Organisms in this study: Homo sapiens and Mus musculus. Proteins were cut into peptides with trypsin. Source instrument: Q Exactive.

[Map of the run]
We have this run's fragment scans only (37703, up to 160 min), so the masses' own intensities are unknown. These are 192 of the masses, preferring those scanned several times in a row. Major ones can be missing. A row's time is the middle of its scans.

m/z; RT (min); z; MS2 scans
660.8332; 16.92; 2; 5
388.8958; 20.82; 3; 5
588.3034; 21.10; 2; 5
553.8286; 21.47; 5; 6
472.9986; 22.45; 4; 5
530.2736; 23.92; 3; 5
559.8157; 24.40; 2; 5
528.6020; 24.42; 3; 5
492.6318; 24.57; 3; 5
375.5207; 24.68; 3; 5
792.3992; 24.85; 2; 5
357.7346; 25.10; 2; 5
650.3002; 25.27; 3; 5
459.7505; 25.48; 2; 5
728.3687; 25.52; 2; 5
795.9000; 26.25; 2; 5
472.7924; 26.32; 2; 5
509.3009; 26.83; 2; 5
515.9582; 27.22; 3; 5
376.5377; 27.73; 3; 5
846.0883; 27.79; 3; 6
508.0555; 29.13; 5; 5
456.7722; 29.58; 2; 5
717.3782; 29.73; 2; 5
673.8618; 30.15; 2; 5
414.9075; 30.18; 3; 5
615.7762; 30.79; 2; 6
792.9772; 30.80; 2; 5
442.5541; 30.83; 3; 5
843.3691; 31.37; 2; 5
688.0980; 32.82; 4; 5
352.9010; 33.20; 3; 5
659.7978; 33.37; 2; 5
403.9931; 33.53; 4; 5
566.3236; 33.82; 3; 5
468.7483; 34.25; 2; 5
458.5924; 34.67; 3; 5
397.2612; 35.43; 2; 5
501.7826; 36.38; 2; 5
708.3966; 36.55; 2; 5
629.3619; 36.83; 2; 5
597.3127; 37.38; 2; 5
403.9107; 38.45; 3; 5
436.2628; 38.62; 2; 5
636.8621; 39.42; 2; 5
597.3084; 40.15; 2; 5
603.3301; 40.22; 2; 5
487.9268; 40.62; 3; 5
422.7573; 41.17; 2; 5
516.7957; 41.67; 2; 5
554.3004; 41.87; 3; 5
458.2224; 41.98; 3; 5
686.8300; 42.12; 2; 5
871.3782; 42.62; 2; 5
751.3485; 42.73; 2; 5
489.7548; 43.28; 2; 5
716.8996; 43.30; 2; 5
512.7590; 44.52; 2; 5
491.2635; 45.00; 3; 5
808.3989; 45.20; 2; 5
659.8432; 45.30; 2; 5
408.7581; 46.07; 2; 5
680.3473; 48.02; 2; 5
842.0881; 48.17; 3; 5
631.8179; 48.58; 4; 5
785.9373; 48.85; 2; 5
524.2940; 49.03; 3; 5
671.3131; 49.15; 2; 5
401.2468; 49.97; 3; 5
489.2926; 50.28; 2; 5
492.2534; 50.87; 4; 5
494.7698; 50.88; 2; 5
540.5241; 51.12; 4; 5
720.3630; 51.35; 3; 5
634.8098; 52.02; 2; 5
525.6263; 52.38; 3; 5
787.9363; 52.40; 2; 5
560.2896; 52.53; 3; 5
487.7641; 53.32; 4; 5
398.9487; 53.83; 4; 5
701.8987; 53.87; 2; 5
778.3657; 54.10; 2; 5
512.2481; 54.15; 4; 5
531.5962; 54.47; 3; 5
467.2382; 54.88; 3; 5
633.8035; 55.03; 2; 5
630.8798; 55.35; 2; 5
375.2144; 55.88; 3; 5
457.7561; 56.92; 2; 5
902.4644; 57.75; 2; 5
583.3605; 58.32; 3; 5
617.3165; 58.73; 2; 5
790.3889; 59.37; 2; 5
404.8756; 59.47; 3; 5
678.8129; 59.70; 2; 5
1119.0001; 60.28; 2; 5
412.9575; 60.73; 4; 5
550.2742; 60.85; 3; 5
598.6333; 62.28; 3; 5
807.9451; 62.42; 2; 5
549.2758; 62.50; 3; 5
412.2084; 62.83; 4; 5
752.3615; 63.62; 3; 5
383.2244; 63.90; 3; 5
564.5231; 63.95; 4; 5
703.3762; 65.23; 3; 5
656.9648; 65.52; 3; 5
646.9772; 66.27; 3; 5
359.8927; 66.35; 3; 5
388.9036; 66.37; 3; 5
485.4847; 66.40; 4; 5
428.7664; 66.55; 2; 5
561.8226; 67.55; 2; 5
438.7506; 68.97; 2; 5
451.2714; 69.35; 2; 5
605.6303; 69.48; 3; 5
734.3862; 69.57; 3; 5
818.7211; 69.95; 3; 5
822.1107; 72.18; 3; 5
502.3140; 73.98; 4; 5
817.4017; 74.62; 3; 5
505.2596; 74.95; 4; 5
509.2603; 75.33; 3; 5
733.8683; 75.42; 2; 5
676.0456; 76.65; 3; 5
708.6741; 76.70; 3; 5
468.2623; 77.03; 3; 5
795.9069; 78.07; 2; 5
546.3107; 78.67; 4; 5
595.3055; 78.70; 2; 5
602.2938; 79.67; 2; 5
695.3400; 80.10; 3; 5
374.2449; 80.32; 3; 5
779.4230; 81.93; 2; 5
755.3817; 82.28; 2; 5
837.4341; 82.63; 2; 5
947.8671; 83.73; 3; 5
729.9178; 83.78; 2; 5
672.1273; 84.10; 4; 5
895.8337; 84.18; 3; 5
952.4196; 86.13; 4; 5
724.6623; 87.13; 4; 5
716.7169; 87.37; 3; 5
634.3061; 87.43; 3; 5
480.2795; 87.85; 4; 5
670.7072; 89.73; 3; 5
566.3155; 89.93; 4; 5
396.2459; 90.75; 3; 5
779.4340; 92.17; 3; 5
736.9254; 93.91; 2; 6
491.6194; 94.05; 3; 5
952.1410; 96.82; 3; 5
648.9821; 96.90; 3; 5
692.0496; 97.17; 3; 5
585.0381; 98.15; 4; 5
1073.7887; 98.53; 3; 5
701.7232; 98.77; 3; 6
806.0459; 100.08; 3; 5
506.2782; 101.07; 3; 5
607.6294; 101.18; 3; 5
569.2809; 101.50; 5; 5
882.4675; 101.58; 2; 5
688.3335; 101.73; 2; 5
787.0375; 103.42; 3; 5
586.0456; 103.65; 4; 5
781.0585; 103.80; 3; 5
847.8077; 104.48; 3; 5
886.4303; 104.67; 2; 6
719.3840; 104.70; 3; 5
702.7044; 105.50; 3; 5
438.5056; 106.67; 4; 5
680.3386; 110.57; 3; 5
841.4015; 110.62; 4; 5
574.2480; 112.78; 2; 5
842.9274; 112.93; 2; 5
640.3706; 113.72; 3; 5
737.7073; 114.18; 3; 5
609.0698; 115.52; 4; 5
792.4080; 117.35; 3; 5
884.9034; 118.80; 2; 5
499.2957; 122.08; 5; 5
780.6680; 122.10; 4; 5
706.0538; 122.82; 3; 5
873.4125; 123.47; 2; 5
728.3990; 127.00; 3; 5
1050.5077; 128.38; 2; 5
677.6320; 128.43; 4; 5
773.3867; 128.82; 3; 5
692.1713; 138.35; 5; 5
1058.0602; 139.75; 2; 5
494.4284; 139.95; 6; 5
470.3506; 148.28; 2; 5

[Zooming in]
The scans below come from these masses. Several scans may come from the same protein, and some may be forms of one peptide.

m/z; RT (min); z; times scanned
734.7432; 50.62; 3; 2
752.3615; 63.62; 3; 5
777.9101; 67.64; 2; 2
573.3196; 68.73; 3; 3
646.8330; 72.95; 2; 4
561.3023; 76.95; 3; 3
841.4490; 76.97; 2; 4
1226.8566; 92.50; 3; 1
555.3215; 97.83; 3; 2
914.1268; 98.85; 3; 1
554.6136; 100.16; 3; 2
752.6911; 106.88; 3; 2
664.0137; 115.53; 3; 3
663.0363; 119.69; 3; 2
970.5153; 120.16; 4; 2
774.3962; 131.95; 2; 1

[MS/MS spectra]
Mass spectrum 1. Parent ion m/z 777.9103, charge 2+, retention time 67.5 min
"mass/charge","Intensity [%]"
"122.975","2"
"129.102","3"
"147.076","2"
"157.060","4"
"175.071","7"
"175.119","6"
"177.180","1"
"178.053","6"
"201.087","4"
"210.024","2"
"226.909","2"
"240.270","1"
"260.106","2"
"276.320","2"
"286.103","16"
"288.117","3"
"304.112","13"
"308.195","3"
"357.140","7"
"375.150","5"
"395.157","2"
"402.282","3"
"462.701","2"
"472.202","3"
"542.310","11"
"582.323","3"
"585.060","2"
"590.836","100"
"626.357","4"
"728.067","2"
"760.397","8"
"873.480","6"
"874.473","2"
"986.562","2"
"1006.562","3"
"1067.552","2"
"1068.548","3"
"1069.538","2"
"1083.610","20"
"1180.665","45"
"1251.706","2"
Annotated peaks: 1083.61: b9, 542.31: b9(2+), 760.40: b6, 175.12: y1, 873.48: b7, 472.20: y3, 986.56: b8
Putative peptide: IIM[Oxidation]KEEIIPC[Carbamidomethyl]HR
Confidence: 90%

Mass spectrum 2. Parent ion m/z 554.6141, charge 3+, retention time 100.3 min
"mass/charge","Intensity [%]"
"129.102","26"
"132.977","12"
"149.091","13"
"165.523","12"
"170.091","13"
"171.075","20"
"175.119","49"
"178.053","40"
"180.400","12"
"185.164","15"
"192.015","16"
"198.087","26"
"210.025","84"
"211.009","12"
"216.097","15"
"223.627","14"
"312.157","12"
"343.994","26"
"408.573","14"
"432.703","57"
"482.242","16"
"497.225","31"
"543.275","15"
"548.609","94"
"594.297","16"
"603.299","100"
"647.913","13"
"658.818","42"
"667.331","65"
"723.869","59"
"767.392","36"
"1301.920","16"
Annotated peaks: 603.30: y10(2+), 548.61: prec-H2O(3+), 667.33: y11(2+), 723.87: y12(2+), 432.70: y7(2+), 175.12: y1, 658.82: y11-NH3(2+), 767.39: y13(2+), 497.23: y8(2+), 198.09: b2-H2O, 594.30: y10-H2O(2+), 216.10: b2, 223.63: y3(2+), 312.16: b3-NH3
Putative peptide: QSLQVIESAMERDR
Confidence: 99%

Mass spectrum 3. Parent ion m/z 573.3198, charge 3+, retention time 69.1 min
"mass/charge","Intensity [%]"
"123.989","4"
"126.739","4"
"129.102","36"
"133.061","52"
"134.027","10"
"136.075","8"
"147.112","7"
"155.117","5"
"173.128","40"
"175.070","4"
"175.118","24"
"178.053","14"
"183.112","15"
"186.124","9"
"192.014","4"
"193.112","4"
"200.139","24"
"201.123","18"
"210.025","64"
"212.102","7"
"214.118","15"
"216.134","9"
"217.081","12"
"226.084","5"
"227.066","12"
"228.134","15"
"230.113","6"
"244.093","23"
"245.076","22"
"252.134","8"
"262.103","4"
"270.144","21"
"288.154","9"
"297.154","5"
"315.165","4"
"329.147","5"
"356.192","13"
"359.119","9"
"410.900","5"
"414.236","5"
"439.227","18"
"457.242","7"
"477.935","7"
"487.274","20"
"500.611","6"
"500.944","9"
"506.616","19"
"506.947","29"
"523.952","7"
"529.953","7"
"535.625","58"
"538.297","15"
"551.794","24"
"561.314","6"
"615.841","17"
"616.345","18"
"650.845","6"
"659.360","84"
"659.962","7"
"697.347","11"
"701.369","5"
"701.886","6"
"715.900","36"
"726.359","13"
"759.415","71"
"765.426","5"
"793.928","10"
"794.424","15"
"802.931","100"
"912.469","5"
Annotated peaks: 802.93: y14(2+), 659.36: y11(2+), 759.42: y13(2+), 535.63: y14(3+), 173.13: a2, 715.90: y12(2+), 506.95: y13(3+) 13C, 551.79: y9(2+), 175.12: y1, 270.14: b3-H2O, 487.27: y8(2+), 506.62: y13(3+), 201.12: b2, 616.35: y10(2+) 13C, 615.84: y10(2+), 794.42: y14-NH3(2+), 183.11: b2-H2O, 793.93: y14-H2O(2+), 216.13: int(SK), 288.15: b3, 561.31: y4, 650.85: y11-NH3(2+), 297.15: int(KEG-H2O), 315.17: int(KEG), 175.07: int(SS)
Putative peptide: ISSLSKEGLIERTER
Confidence: 99%

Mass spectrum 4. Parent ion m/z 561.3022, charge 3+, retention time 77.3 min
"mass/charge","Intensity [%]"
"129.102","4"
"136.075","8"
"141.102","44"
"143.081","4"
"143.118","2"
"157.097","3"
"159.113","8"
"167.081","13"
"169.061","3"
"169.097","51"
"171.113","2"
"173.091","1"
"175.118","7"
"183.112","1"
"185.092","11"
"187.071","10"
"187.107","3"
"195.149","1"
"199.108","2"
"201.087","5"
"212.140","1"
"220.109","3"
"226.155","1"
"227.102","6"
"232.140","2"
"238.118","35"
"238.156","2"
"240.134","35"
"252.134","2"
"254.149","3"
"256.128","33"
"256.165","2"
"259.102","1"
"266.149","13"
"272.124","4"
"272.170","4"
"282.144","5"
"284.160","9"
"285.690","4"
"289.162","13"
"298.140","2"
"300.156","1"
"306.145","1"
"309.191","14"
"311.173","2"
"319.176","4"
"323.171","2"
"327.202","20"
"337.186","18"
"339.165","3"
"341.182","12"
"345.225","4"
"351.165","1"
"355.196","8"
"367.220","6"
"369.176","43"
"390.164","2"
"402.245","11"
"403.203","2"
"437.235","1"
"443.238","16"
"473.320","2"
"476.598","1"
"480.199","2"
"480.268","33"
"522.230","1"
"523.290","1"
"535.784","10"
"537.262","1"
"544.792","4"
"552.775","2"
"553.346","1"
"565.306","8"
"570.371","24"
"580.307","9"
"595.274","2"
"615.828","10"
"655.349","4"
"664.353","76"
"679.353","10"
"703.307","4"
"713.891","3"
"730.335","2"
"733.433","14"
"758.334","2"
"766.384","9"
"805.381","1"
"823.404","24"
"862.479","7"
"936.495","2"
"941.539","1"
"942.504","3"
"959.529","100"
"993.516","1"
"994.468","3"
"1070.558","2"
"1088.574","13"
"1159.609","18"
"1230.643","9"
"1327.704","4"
Annotated peaks: 959.53: y8, 664.35: y12(2+), 169.10: b2, 141.10: a2, 369.18: int(PAAE), 238.12: b3-H2O, 240.13: int(PAA), 256.13: b3, 480.27: y8(2+), 570.37: y5, 327.20: a4, 1159.61: y10, 337.19: b4-H2O, 733.43: y6, 1088.57: y9, 266.15: int(PSV-H2O), 167.08: int(PS-H2O), 185.09: int(PS), 535.78: y9-H2O(2+), 615.83: y11(2+), 1230.64: y11, 580.31: y10(2+), 284.16: int(PSV), 355.20: b4, 136.08: imm Y, 159.11: int(SV-CO), 175.12: y1, 862.48: y7, 367.22: y6(2+), 227.10: int(EP), 201.09: int(AE), 345.23: y3, 544.79: y9(2+), 285.69: y5(2+), 1327.70: y12, 655.35: y12-H2O(2+), 272.12: int(AAE), 143.08: int(AA), 187.11: int(SV), 713.89: y13(2+), 942.50: y8-NH3, 157.10: int(PS-CO), 199.11: int(EP-CO), 595.27: int(PAAEPE), 1070.56: y9-H2O, 473.32: y4, 298.14: int(AEP), 390.16: int(PEY), 171.11: int(GI), 143.12: int(GI-CO), 226.16: int(PK), 523.29: b6, 553.35: y5-NH3, 173.09: int(AE-CO)
Putative peptide: APSVPAAEPEYPKGIR
Confidence: 99%

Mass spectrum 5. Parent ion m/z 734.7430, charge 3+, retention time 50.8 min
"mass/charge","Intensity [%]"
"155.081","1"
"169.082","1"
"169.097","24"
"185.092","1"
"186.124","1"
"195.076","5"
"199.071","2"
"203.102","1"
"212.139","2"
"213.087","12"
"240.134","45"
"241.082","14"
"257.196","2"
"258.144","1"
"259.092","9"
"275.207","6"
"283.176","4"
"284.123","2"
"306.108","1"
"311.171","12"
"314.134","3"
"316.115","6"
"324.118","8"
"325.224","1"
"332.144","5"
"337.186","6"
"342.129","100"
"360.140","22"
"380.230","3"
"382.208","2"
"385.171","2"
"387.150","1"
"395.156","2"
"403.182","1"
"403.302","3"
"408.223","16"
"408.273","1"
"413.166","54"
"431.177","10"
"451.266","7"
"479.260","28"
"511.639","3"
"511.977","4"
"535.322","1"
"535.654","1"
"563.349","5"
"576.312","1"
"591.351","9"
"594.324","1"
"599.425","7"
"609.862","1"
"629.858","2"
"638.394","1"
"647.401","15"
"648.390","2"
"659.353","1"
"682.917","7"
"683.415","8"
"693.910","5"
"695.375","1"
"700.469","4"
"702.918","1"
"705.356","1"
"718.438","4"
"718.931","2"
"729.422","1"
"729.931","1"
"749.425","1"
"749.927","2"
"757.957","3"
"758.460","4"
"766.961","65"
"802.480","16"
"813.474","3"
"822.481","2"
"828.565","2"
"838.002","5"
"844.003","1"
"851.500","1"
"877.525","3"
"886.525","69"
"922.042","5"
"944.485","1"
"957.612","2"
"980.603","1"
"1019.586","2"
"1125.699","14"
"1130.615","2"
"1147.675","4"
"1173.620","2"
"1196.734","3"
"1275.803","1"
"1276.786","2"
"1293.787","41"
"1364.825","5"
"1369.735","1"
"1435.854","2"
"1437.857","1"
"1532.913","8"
Annotated peaks: 342.13: b3-H2O, 886.53: y18(2+), 766.96: y15(2+), 413.17: b4-H2O, 240.13: int(APA), 1293.79: y12, 479.26: int(PAAPAA), 169.10: int(AP), 360.14: b3, 802.48: y16(2+), 408.22: int(PAAPA), 647.40: y12(2+), 241.08: b2-H2O, 1125.70: y10, 311.17: int(APAA), 431.18: b4, 259.09: b2, 1532.91: y15, 683.42: y13(2+) 13C, 682.92: y13(2+), 599.43: y5, 275.21: y2, 337.19: int(PAAP), 838.00: y17(2+), 563.35: y10(2+), 1364.83: y13, 922.04: y19(2+), 332.14: a3, 700.47: y6, 718.44: y14(2+), 758.46: y15-H2O(2+) 13C, 403.30: y3, 877.53: y18-H2O(2+), 1196.73: y11, 757.96: y15-H2O(2+), 1435.85: y14, 828.57: y7, 257.20: y2-H2O, 957.61: y8, 638.39: y12-H2O(2+), 325.22: int(PVK), 258.14: int(EK), 403.18: a4, 594.32: int(PAPAEK)
Putative peptide: [Acetyl]-SETAPAAPAAPAPAEKTPVKKK
Confidence: 99%

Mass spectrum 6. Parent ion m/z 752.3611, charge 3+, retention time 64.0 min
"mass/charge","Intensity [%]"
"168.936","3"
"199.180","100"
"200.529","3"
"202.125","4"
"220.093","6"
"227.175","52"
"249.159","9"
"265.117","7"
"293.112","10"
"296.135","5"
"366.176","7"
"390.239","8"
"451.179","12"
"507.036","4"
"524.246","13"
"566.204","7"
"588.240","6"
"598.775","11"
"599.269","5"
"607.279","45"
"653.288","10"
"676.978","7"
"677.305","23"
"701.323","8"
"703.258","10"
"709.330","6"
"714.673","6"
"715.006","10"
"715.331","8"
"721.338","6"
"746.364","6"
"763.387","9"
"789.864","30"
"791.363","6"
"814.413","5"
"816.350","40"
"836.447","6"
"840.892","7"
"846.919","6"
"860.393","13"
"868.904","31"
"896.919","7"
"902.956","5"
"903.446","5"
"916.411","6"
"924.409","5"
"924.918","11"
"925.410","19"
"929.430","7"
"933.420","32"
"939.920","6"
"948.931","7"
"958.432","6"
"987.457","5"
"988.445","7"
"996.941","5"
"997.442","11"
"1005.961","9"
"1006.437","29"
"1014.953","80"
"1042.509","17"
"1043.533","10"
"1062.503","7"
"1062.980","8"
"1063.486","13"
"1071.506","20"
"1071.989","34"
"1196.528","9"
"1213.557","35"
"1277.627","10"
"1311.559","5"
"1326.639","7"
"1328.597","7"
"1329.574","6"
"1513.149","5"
Annotated peaks: 199.18: a2, 1014.95: y18(2+), 227.18: b2, 607.28: y11(2+), 1213.56: y11, 933.42: y17(2+), 868.90: y16(2+), 789.86: y14(2+), 1006.44: y18-NH3(2+), 1071.51: y19(2+), 1042.51: b9, 860.39: y16-NH3(2+), 1063.49: y19-NH3(2+) 13C, 451.18: y5, 924.92: y17-NH3(2+), 598.78: y11-NH3(2+), 703.26: y7, 293.11: int(YE), 763.39: int(PERKHN[Deamidated]), 1196.53: y11-NH3, 1005.96: y18-H2O(2+), 1062.98: y19-NH3(2+), 390.24: b3, 566.20: y6, 366.18: int(HLD), 1328.60: y12, 1062.50: y19-H2O(2+), 265.12: int(YE-CO), 220.09: y2, 721.34: y13(2+), 746.36: prec-H2O(3+), 987.46: y9, 924.41: y17-H2O(2+), 1311.56: y12-NH3, 902.96: b15(2+), 814.41: b7, 296.14: int(GTH)
Putative peptide: ILYEGTHLDPERKHN[Deamidated]GSSSN
Confidence: 98%

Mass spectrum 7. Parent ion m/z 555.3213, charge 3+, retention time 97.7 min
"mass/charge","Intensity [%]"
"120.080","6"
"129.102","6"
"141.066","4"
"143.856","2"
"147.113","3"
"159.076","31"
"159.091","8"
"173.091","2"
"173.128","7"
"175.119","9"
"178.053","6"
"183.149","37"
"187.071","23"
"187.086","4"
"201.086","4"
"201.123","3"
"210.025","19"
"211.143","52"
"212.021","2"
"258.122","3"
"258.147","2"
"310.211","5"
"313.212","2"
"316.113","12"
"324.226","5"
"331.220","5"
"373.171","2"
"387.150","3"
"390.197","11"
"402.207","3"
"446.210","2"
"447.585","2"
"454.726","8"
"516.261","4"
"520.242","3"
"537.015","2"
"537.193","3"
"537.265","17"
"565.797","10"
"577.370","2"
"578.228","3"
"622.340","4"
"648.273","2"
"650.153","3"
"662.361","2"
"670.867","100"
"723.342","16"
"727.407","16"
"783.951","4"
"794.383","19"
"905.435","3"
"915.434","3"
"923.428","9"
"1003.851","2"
Annotated peaks: 670.87: y12(2+), 211.14: b2, 183.15: a2, 159.08: int(TG), 187.07: int(GE), 727.41: y13(2+), 565.80: y10(2+), 175.12: y1, 324.23: b3, 310.21: int(PIV), 516.26: y9(2+), 622.34: y11(2+), 141.07: int(TG-H2O), 783.95: y14(2+), 915.43: y8-NH3, 402.21: y7(2+), 662.36: y12-NH3(2+)
Putative peptide: PLIPIVVEQTGRGER
Confidence: 99%

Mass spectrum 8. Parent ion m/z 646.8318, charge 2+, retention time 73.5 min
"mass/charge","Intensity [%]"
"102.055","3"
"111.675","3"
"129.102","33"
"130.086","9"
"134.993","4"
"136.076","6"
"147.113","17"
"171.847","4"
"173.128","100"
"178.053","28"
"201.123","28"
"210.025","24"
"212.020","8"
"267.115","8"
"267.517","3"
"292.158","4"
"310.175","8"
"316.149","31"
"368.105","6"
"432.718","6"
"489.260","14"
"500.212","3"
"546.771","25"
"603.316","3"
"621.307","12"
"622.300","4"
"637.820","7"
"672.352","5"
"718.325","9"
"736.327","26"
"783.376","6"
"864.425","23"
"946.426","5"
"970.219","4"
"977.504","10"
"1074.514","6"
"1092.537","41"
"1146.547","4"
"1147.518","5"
Annotated peaks: no assignments
Putative peptide: unknown

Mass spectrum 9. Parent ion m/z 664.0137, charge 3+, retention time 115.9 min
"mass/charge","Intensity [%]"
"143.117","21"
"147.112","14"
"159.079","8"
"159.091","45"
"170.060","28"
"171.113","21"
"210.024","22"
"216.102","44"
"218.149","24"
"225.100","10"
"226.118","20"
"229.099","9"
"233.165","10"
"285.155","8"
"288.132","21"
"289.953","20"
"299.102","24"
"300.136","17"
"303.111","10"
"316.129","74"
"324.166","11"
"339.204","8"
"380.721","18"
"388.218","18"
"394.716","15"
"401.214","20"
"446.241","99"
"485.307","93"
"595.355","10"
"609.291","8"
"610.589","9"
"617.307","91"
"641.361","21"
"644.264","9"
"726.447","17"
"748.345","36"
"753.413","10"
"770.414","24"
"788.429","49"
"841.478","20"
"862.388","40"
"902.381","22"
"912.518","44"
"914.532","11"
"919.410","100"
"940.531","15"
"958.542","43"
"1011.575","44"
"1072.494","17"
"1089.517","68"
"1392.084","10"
Annotated peaks: 919.41: y9, 446.24: y4, 617.31: y6, 1089.52: y11, 788.43: b8, 958.54: b10, 862.39: y8, 748.35: y7, 770.41: b8-H2O, 218.15: y2, 902.38: y9-NH3, 171.11: int(IG), 641.36: b7, 143.12: int(IG-CO), 401.21: int(PVGF), 388.22: b4, 1072.49: y11-NH3, 300.14: int(PMA), 940.53: b10-H2O, 394.72: b8(2+), 147.11: y1, 303.11: int(GNM), 229.10: int(PM), 285.16: int(LGN)
Putative peptide: ASKTPVGFIGLGNMGNPMAK
Confidence: 99%

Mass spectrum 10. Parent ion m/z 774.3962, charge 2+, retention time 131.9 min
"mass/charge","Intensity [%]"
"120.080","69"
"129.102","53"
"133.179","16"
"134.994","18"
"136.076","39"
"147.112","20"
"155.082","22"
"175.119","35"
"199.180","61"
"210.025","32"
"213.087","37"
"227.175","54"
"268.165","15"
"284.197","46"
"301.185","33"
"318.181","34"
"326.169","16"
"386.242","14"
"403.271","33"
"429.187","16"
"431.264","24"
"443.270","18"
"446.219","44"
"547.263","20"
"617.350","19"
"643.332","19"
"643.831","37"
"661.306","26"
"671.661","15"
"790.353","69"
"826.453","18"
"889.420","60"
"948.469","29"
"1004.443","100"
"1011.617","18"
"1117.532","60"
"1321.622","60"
Annotated peaks: 1004.44: y9, 790.35: y7, 120.08: imm F, 199.18: a2, 889.42: y8, 1117.53: y10, 1321.62: y12, 227.18: b2, 284.20: b3, 446.22: y4, 175.12: y1, 318.18: int(LGF), 403.27: a4, 661.31: y6, 431.26: b4, 547.26: y5, 429.19: y4-NH3
Putative peptide: LLGFLDVENTPCAR
Confidence: 99%

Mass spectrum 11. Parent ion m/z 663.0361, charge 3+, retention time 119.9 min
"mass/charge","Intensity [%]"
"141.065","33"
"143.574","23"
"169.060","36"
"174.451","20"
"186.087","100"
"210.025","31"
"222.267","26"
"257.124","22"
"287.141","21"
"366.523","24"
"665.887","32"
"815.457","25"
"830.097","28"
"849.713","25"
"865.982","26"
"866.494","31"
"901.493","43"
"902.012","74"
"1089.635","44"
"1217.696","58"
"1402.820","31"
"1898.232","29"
Annotated peaks: 186.09: b2, 1217.70: y10, 1089.64: y9, 901.49: y16(2+), 169.06: b2-NH3, 665.89: y11(2+), 865.98: y15(2+), 815.46: y14(2+), 257.12: b3
Putative peptide: GQATDIAIQAEEIMKLKK
Confidence: 90%

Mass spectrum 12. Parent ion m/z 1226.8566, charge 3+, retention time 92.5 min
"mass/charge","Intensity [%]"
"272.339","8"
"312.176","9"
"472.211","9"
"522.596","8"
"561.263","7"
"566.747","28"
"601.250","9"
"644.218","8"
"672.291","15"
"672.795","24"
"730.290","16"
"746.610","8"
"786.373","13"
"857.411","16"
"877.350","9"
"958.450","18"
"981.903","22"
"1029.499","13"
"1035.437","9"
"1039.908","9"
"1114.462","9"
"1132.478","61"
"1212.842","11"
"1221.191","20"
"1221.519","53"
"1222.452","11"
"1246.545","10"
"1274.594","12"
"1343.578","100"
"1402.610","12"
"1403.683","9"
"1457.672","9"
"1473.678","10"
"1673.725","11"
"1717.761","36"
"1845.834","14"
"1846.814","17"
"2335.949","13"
Annotated peaks: 1343.58: y11, 1132.48: y9, 1221.52: prec-NH3(3+) 13C, 1717.76: b19, 566.75: y9(2+), 672.80: y11(2+) 13C, 1221.19: prec-NH3(3+), 958.45: b10, 857.41: b9, 730.29: y5, 672.29: y11(2+), 1845.83: b21, 1029.50: b11, 2335.95: b25, 786.37: b8, 1274.59: b14, 1673.73: y14, 1246.55: y10, 1473.68: b17, 877.35: y6, 472.21: y3, 1035.44: y8, 601.25: y4, 1114.46: y9-H2O, 312.18: y2, 561.26: b5
Putative peptide: SSERTPGAATASASGAAEDGAC[Carbamidomethyl]GC[Carbamidomethyl]LPNPGTFEEC[Carbamidomethyl]HR
Confidence: 99%

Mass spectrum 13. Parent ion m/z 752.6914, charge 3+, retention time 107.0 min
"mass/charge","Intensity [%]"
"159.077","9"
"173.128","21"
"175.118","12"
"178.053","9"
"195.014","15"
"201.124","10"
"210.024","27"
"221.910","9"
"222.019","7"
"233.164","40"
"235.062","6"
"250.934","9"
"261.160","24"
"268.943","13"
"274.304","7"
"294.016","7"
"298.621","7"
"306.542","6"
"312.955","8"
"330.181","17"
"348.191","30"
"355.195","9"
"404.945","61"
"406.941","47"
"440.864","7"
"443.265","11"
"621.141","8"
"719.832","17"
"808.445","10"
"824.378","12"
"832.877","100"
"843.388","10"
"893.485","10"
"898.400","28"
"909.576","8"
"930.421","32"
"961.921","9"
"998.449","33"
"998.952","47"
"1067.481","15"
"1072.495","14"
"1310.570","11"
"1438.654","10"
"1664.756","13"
Annotated peaks: 832.88: y13(2+), 998.95: y16(2+) 13C, 233.16: a2, 998.45: y16(2+), 930.42: y7, 348.19: b3, 898.40: y14(2+), 261.16: b2, 173.13: int(SL-CO), 330.18: b3-H2O, 719.83: y11(2+), 1067.48: y8, 1664.76: y13, 175.12: y1, 824.38: y13-NH3(2+), 443.27: b4-H2O, 1310.57: y10, 1438.65: y11, 201.12: int(SL), 843.39: y6
Putative peptide: IFSLMPEKNEHSYC[Carbamidomethyl]TMIR
Confidence: 99%

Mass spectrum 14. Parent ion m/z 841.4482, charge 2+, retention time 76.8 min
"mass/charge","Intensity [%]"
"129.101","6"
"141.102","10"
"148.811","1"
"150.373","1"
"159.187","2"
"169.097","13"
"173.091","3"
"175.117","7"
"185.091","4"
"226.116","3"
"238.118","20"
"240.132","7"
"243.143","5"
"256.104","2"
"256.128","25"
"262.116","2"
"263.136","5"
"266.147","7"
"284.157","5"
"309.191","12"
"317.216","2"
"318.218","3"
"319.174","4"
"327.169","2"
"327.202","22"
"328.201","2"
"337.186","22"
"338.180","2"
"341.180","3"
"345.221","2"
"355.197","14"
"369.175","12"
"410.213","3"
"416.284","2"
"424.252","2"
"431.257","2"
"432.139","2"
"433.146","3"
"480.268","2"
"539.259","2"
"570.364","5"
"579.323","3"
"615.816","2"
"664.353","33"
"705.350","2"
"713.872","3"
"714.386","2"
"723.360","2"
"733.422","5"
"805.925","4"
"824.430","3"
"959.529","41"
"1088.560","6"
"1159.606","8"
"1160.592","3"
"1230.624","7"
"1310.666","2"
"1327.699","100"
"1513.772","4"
Same neutral mass as scan 4, in a different charge state. Recurring here: that scan's y8, y8(2+), y9, y10, y11, y11(2+), y12 and y12(2+).
Annotated peaks: 1327.70: y12, 959.53: y8, 664.35: y12(2+), 256.13: b3, 337.19: b4-H2O, 327.20: a4, 238.12: b3-H2O, 355.20: b4, 169.10: b2, 369.18: int(PAAE), 141.10: a2, 1159.61: y10, 1230.62: y11, 266.15: int(PSV-H2O), 240.13: int(PAA), 175.12: y1, 1088.56: y9, 733.42: y6, 570.36: y5, 284.16: int(PSV), 1513.77: y14, 805.93: y15(2+), 185.09: int(PS), 713.87: y13(2+), 723.36: b8, 480.27: y8(2+), 328.20: y3-NH3, 615.82: y11(2+), 345.22: y3, 1310.67: y12-NH3, 705.35: b8-H2O
Putative peptide: APSVPAAEPEYPKGIR
Confidence: 99%

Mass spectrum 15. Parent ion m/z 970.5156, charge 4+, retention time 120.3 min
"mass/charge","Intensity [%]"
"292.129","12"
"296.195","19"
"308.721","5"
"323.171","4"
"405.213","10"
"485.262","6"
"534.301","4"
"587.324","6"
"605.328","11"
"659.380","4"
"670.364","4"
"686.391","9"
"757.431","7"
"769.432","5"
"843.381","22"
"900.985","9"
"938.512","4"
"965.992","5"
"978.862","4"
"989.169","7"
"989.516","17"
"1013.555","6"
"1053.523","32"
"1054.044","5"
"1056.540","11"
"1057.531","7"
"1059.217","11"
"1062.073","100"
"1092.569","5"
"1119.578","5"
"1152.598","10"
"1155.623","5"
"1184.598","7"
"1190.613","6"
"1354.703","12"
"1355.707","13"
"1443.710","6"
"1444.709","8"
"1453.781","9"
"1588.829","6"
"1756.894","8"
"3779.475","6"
Annotated peaks: 1062.07: y20(2+), 296.20: b3-H2O, 1355.71: y13 13C, 1354.70: y13, 292.13: int(YQ), 1056.54: y10, 605.33: b5, 1059.22: y31(3+), 405.21: int(IYQ), 900.99: y17(2+), 1453.78: y14, 686.39: b6-H2O, 1756.89: b17, 1184.60: y11, 757.43: y7, 989.17: y29(3+), 485.26: y9(2+), 587.32: b5-H2O, 1013.56: y19(2+), 1190.61: y23(2+), 1119.58: y21(2+), 670.36: int(PPQPHI), 323.17: int(PPQ)
Putative peptide: VTIYQVPLPKDSTGAADPPQPHIVGIQSPDQQAALAR
Confidence: 90%

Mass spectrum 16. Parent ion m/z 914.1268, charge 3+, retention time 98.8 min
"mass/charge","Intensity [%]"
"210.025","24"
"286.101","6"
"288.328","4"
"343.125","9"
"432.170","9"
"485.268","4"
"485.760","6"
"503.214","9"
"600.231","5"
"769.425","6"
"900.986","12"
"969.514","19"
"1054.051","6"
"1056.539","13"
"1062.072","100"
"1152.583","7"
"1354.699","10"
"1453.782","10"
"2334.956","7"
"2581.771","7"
Against scan 15, the neutral mass is about 1138.67 Da lighter. Recurring here: scan 15's y9(2+), y10, y13, y14, y17(2+) and y20(2+).
Annotated peaks: 1062.07: y20(2+), 969.51: y9, 1056.54: y10, 900.99: y17(2+), 1354.70: y13, 1453.78: y14, 343.13: b4-H2O, 503.21: b6, 432.17: b5, 286.10: b3-H2O, 600.23: b7-H2O, 485.27: y9(2+)
Putative peptide: DSTGAADPPQPHIVGIQSPDQQAALAR
Confidence: 90%

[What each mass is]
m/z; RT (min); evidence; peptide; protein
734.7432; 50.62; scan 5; [Acetyl]-SETAPAAPAAPAPAEKTPVKKK; H1-4
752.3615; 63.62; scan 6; ILYEGTHLDPERKHN[Deamidated]GSSSN; COX20
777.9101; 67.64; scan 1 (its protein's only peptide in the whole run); IIM[Oxidation]KEEIIPC[Carbamidomethyl]HR; Kbtbd3 (rests on one peptide)
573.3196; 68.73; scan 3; ISSLSKEGLIERTER; MRPL45
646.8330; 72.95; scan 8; unlabelled; -
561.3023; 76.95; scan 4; APSVPAAEPEYPKGIR; AK2
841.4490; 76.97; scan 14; APSVPAAEPEYPKGIR; AK2
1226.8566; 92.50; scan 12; SSERTPGAATASASGAAEDGAC[Carbamidomethyl]GC[Carbamidomethyl]LPNPGTFEEC[Carbamidomethyl]HR; TOMM40
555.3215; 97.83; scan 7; PLIPIVVEQTGRGER; CLPP
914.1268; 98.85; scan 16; DSTGAADPPQPHIVGIQSPDQQAALAR; ECSIT
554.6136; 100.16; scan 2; QSLQVIESAMERDR; CLPP
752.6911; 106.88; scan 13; IFSLMPEKNEHSYC[Carbamidomethyl]TMIR; PTCD3
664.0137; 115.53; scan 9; ASKTPVGFIGLGNMGNPMAK; HIBADH
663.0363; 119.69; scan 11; GQATDIAIQAEEIMKLKK; CLPP
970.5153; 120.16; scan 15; VTIYQVPLPKDSTGAADPPQPHIVGIQSPDQQAALAR; ECSIT
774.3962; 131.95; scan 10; LLGFLDVENTPCAR; COX20

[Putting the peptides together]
- Scans 2, 7 and 11: 3 peptides of ATP-dependent Clp protease proteolytic subunit, mitochondrial (CLPP, Q16740). These scans cover residues 57-71, 186-203 and 215-228 of its 277 residues.
- Scans 6 and 10: 2 peptides of Cytochrome c oxidase assembly protein COX20, mitochondrial (COX20, Q5RI15). These scans cover residues 18-31 and 99-118 of its 118 residues.
- Scans 15 and 16: 2 peptides of Evolutionarily conserved signaling intermediate in Toll pathway, mitochondrial (ECSIT, Q9BQ95). These scans cover residues 242-278 of its 431 residues.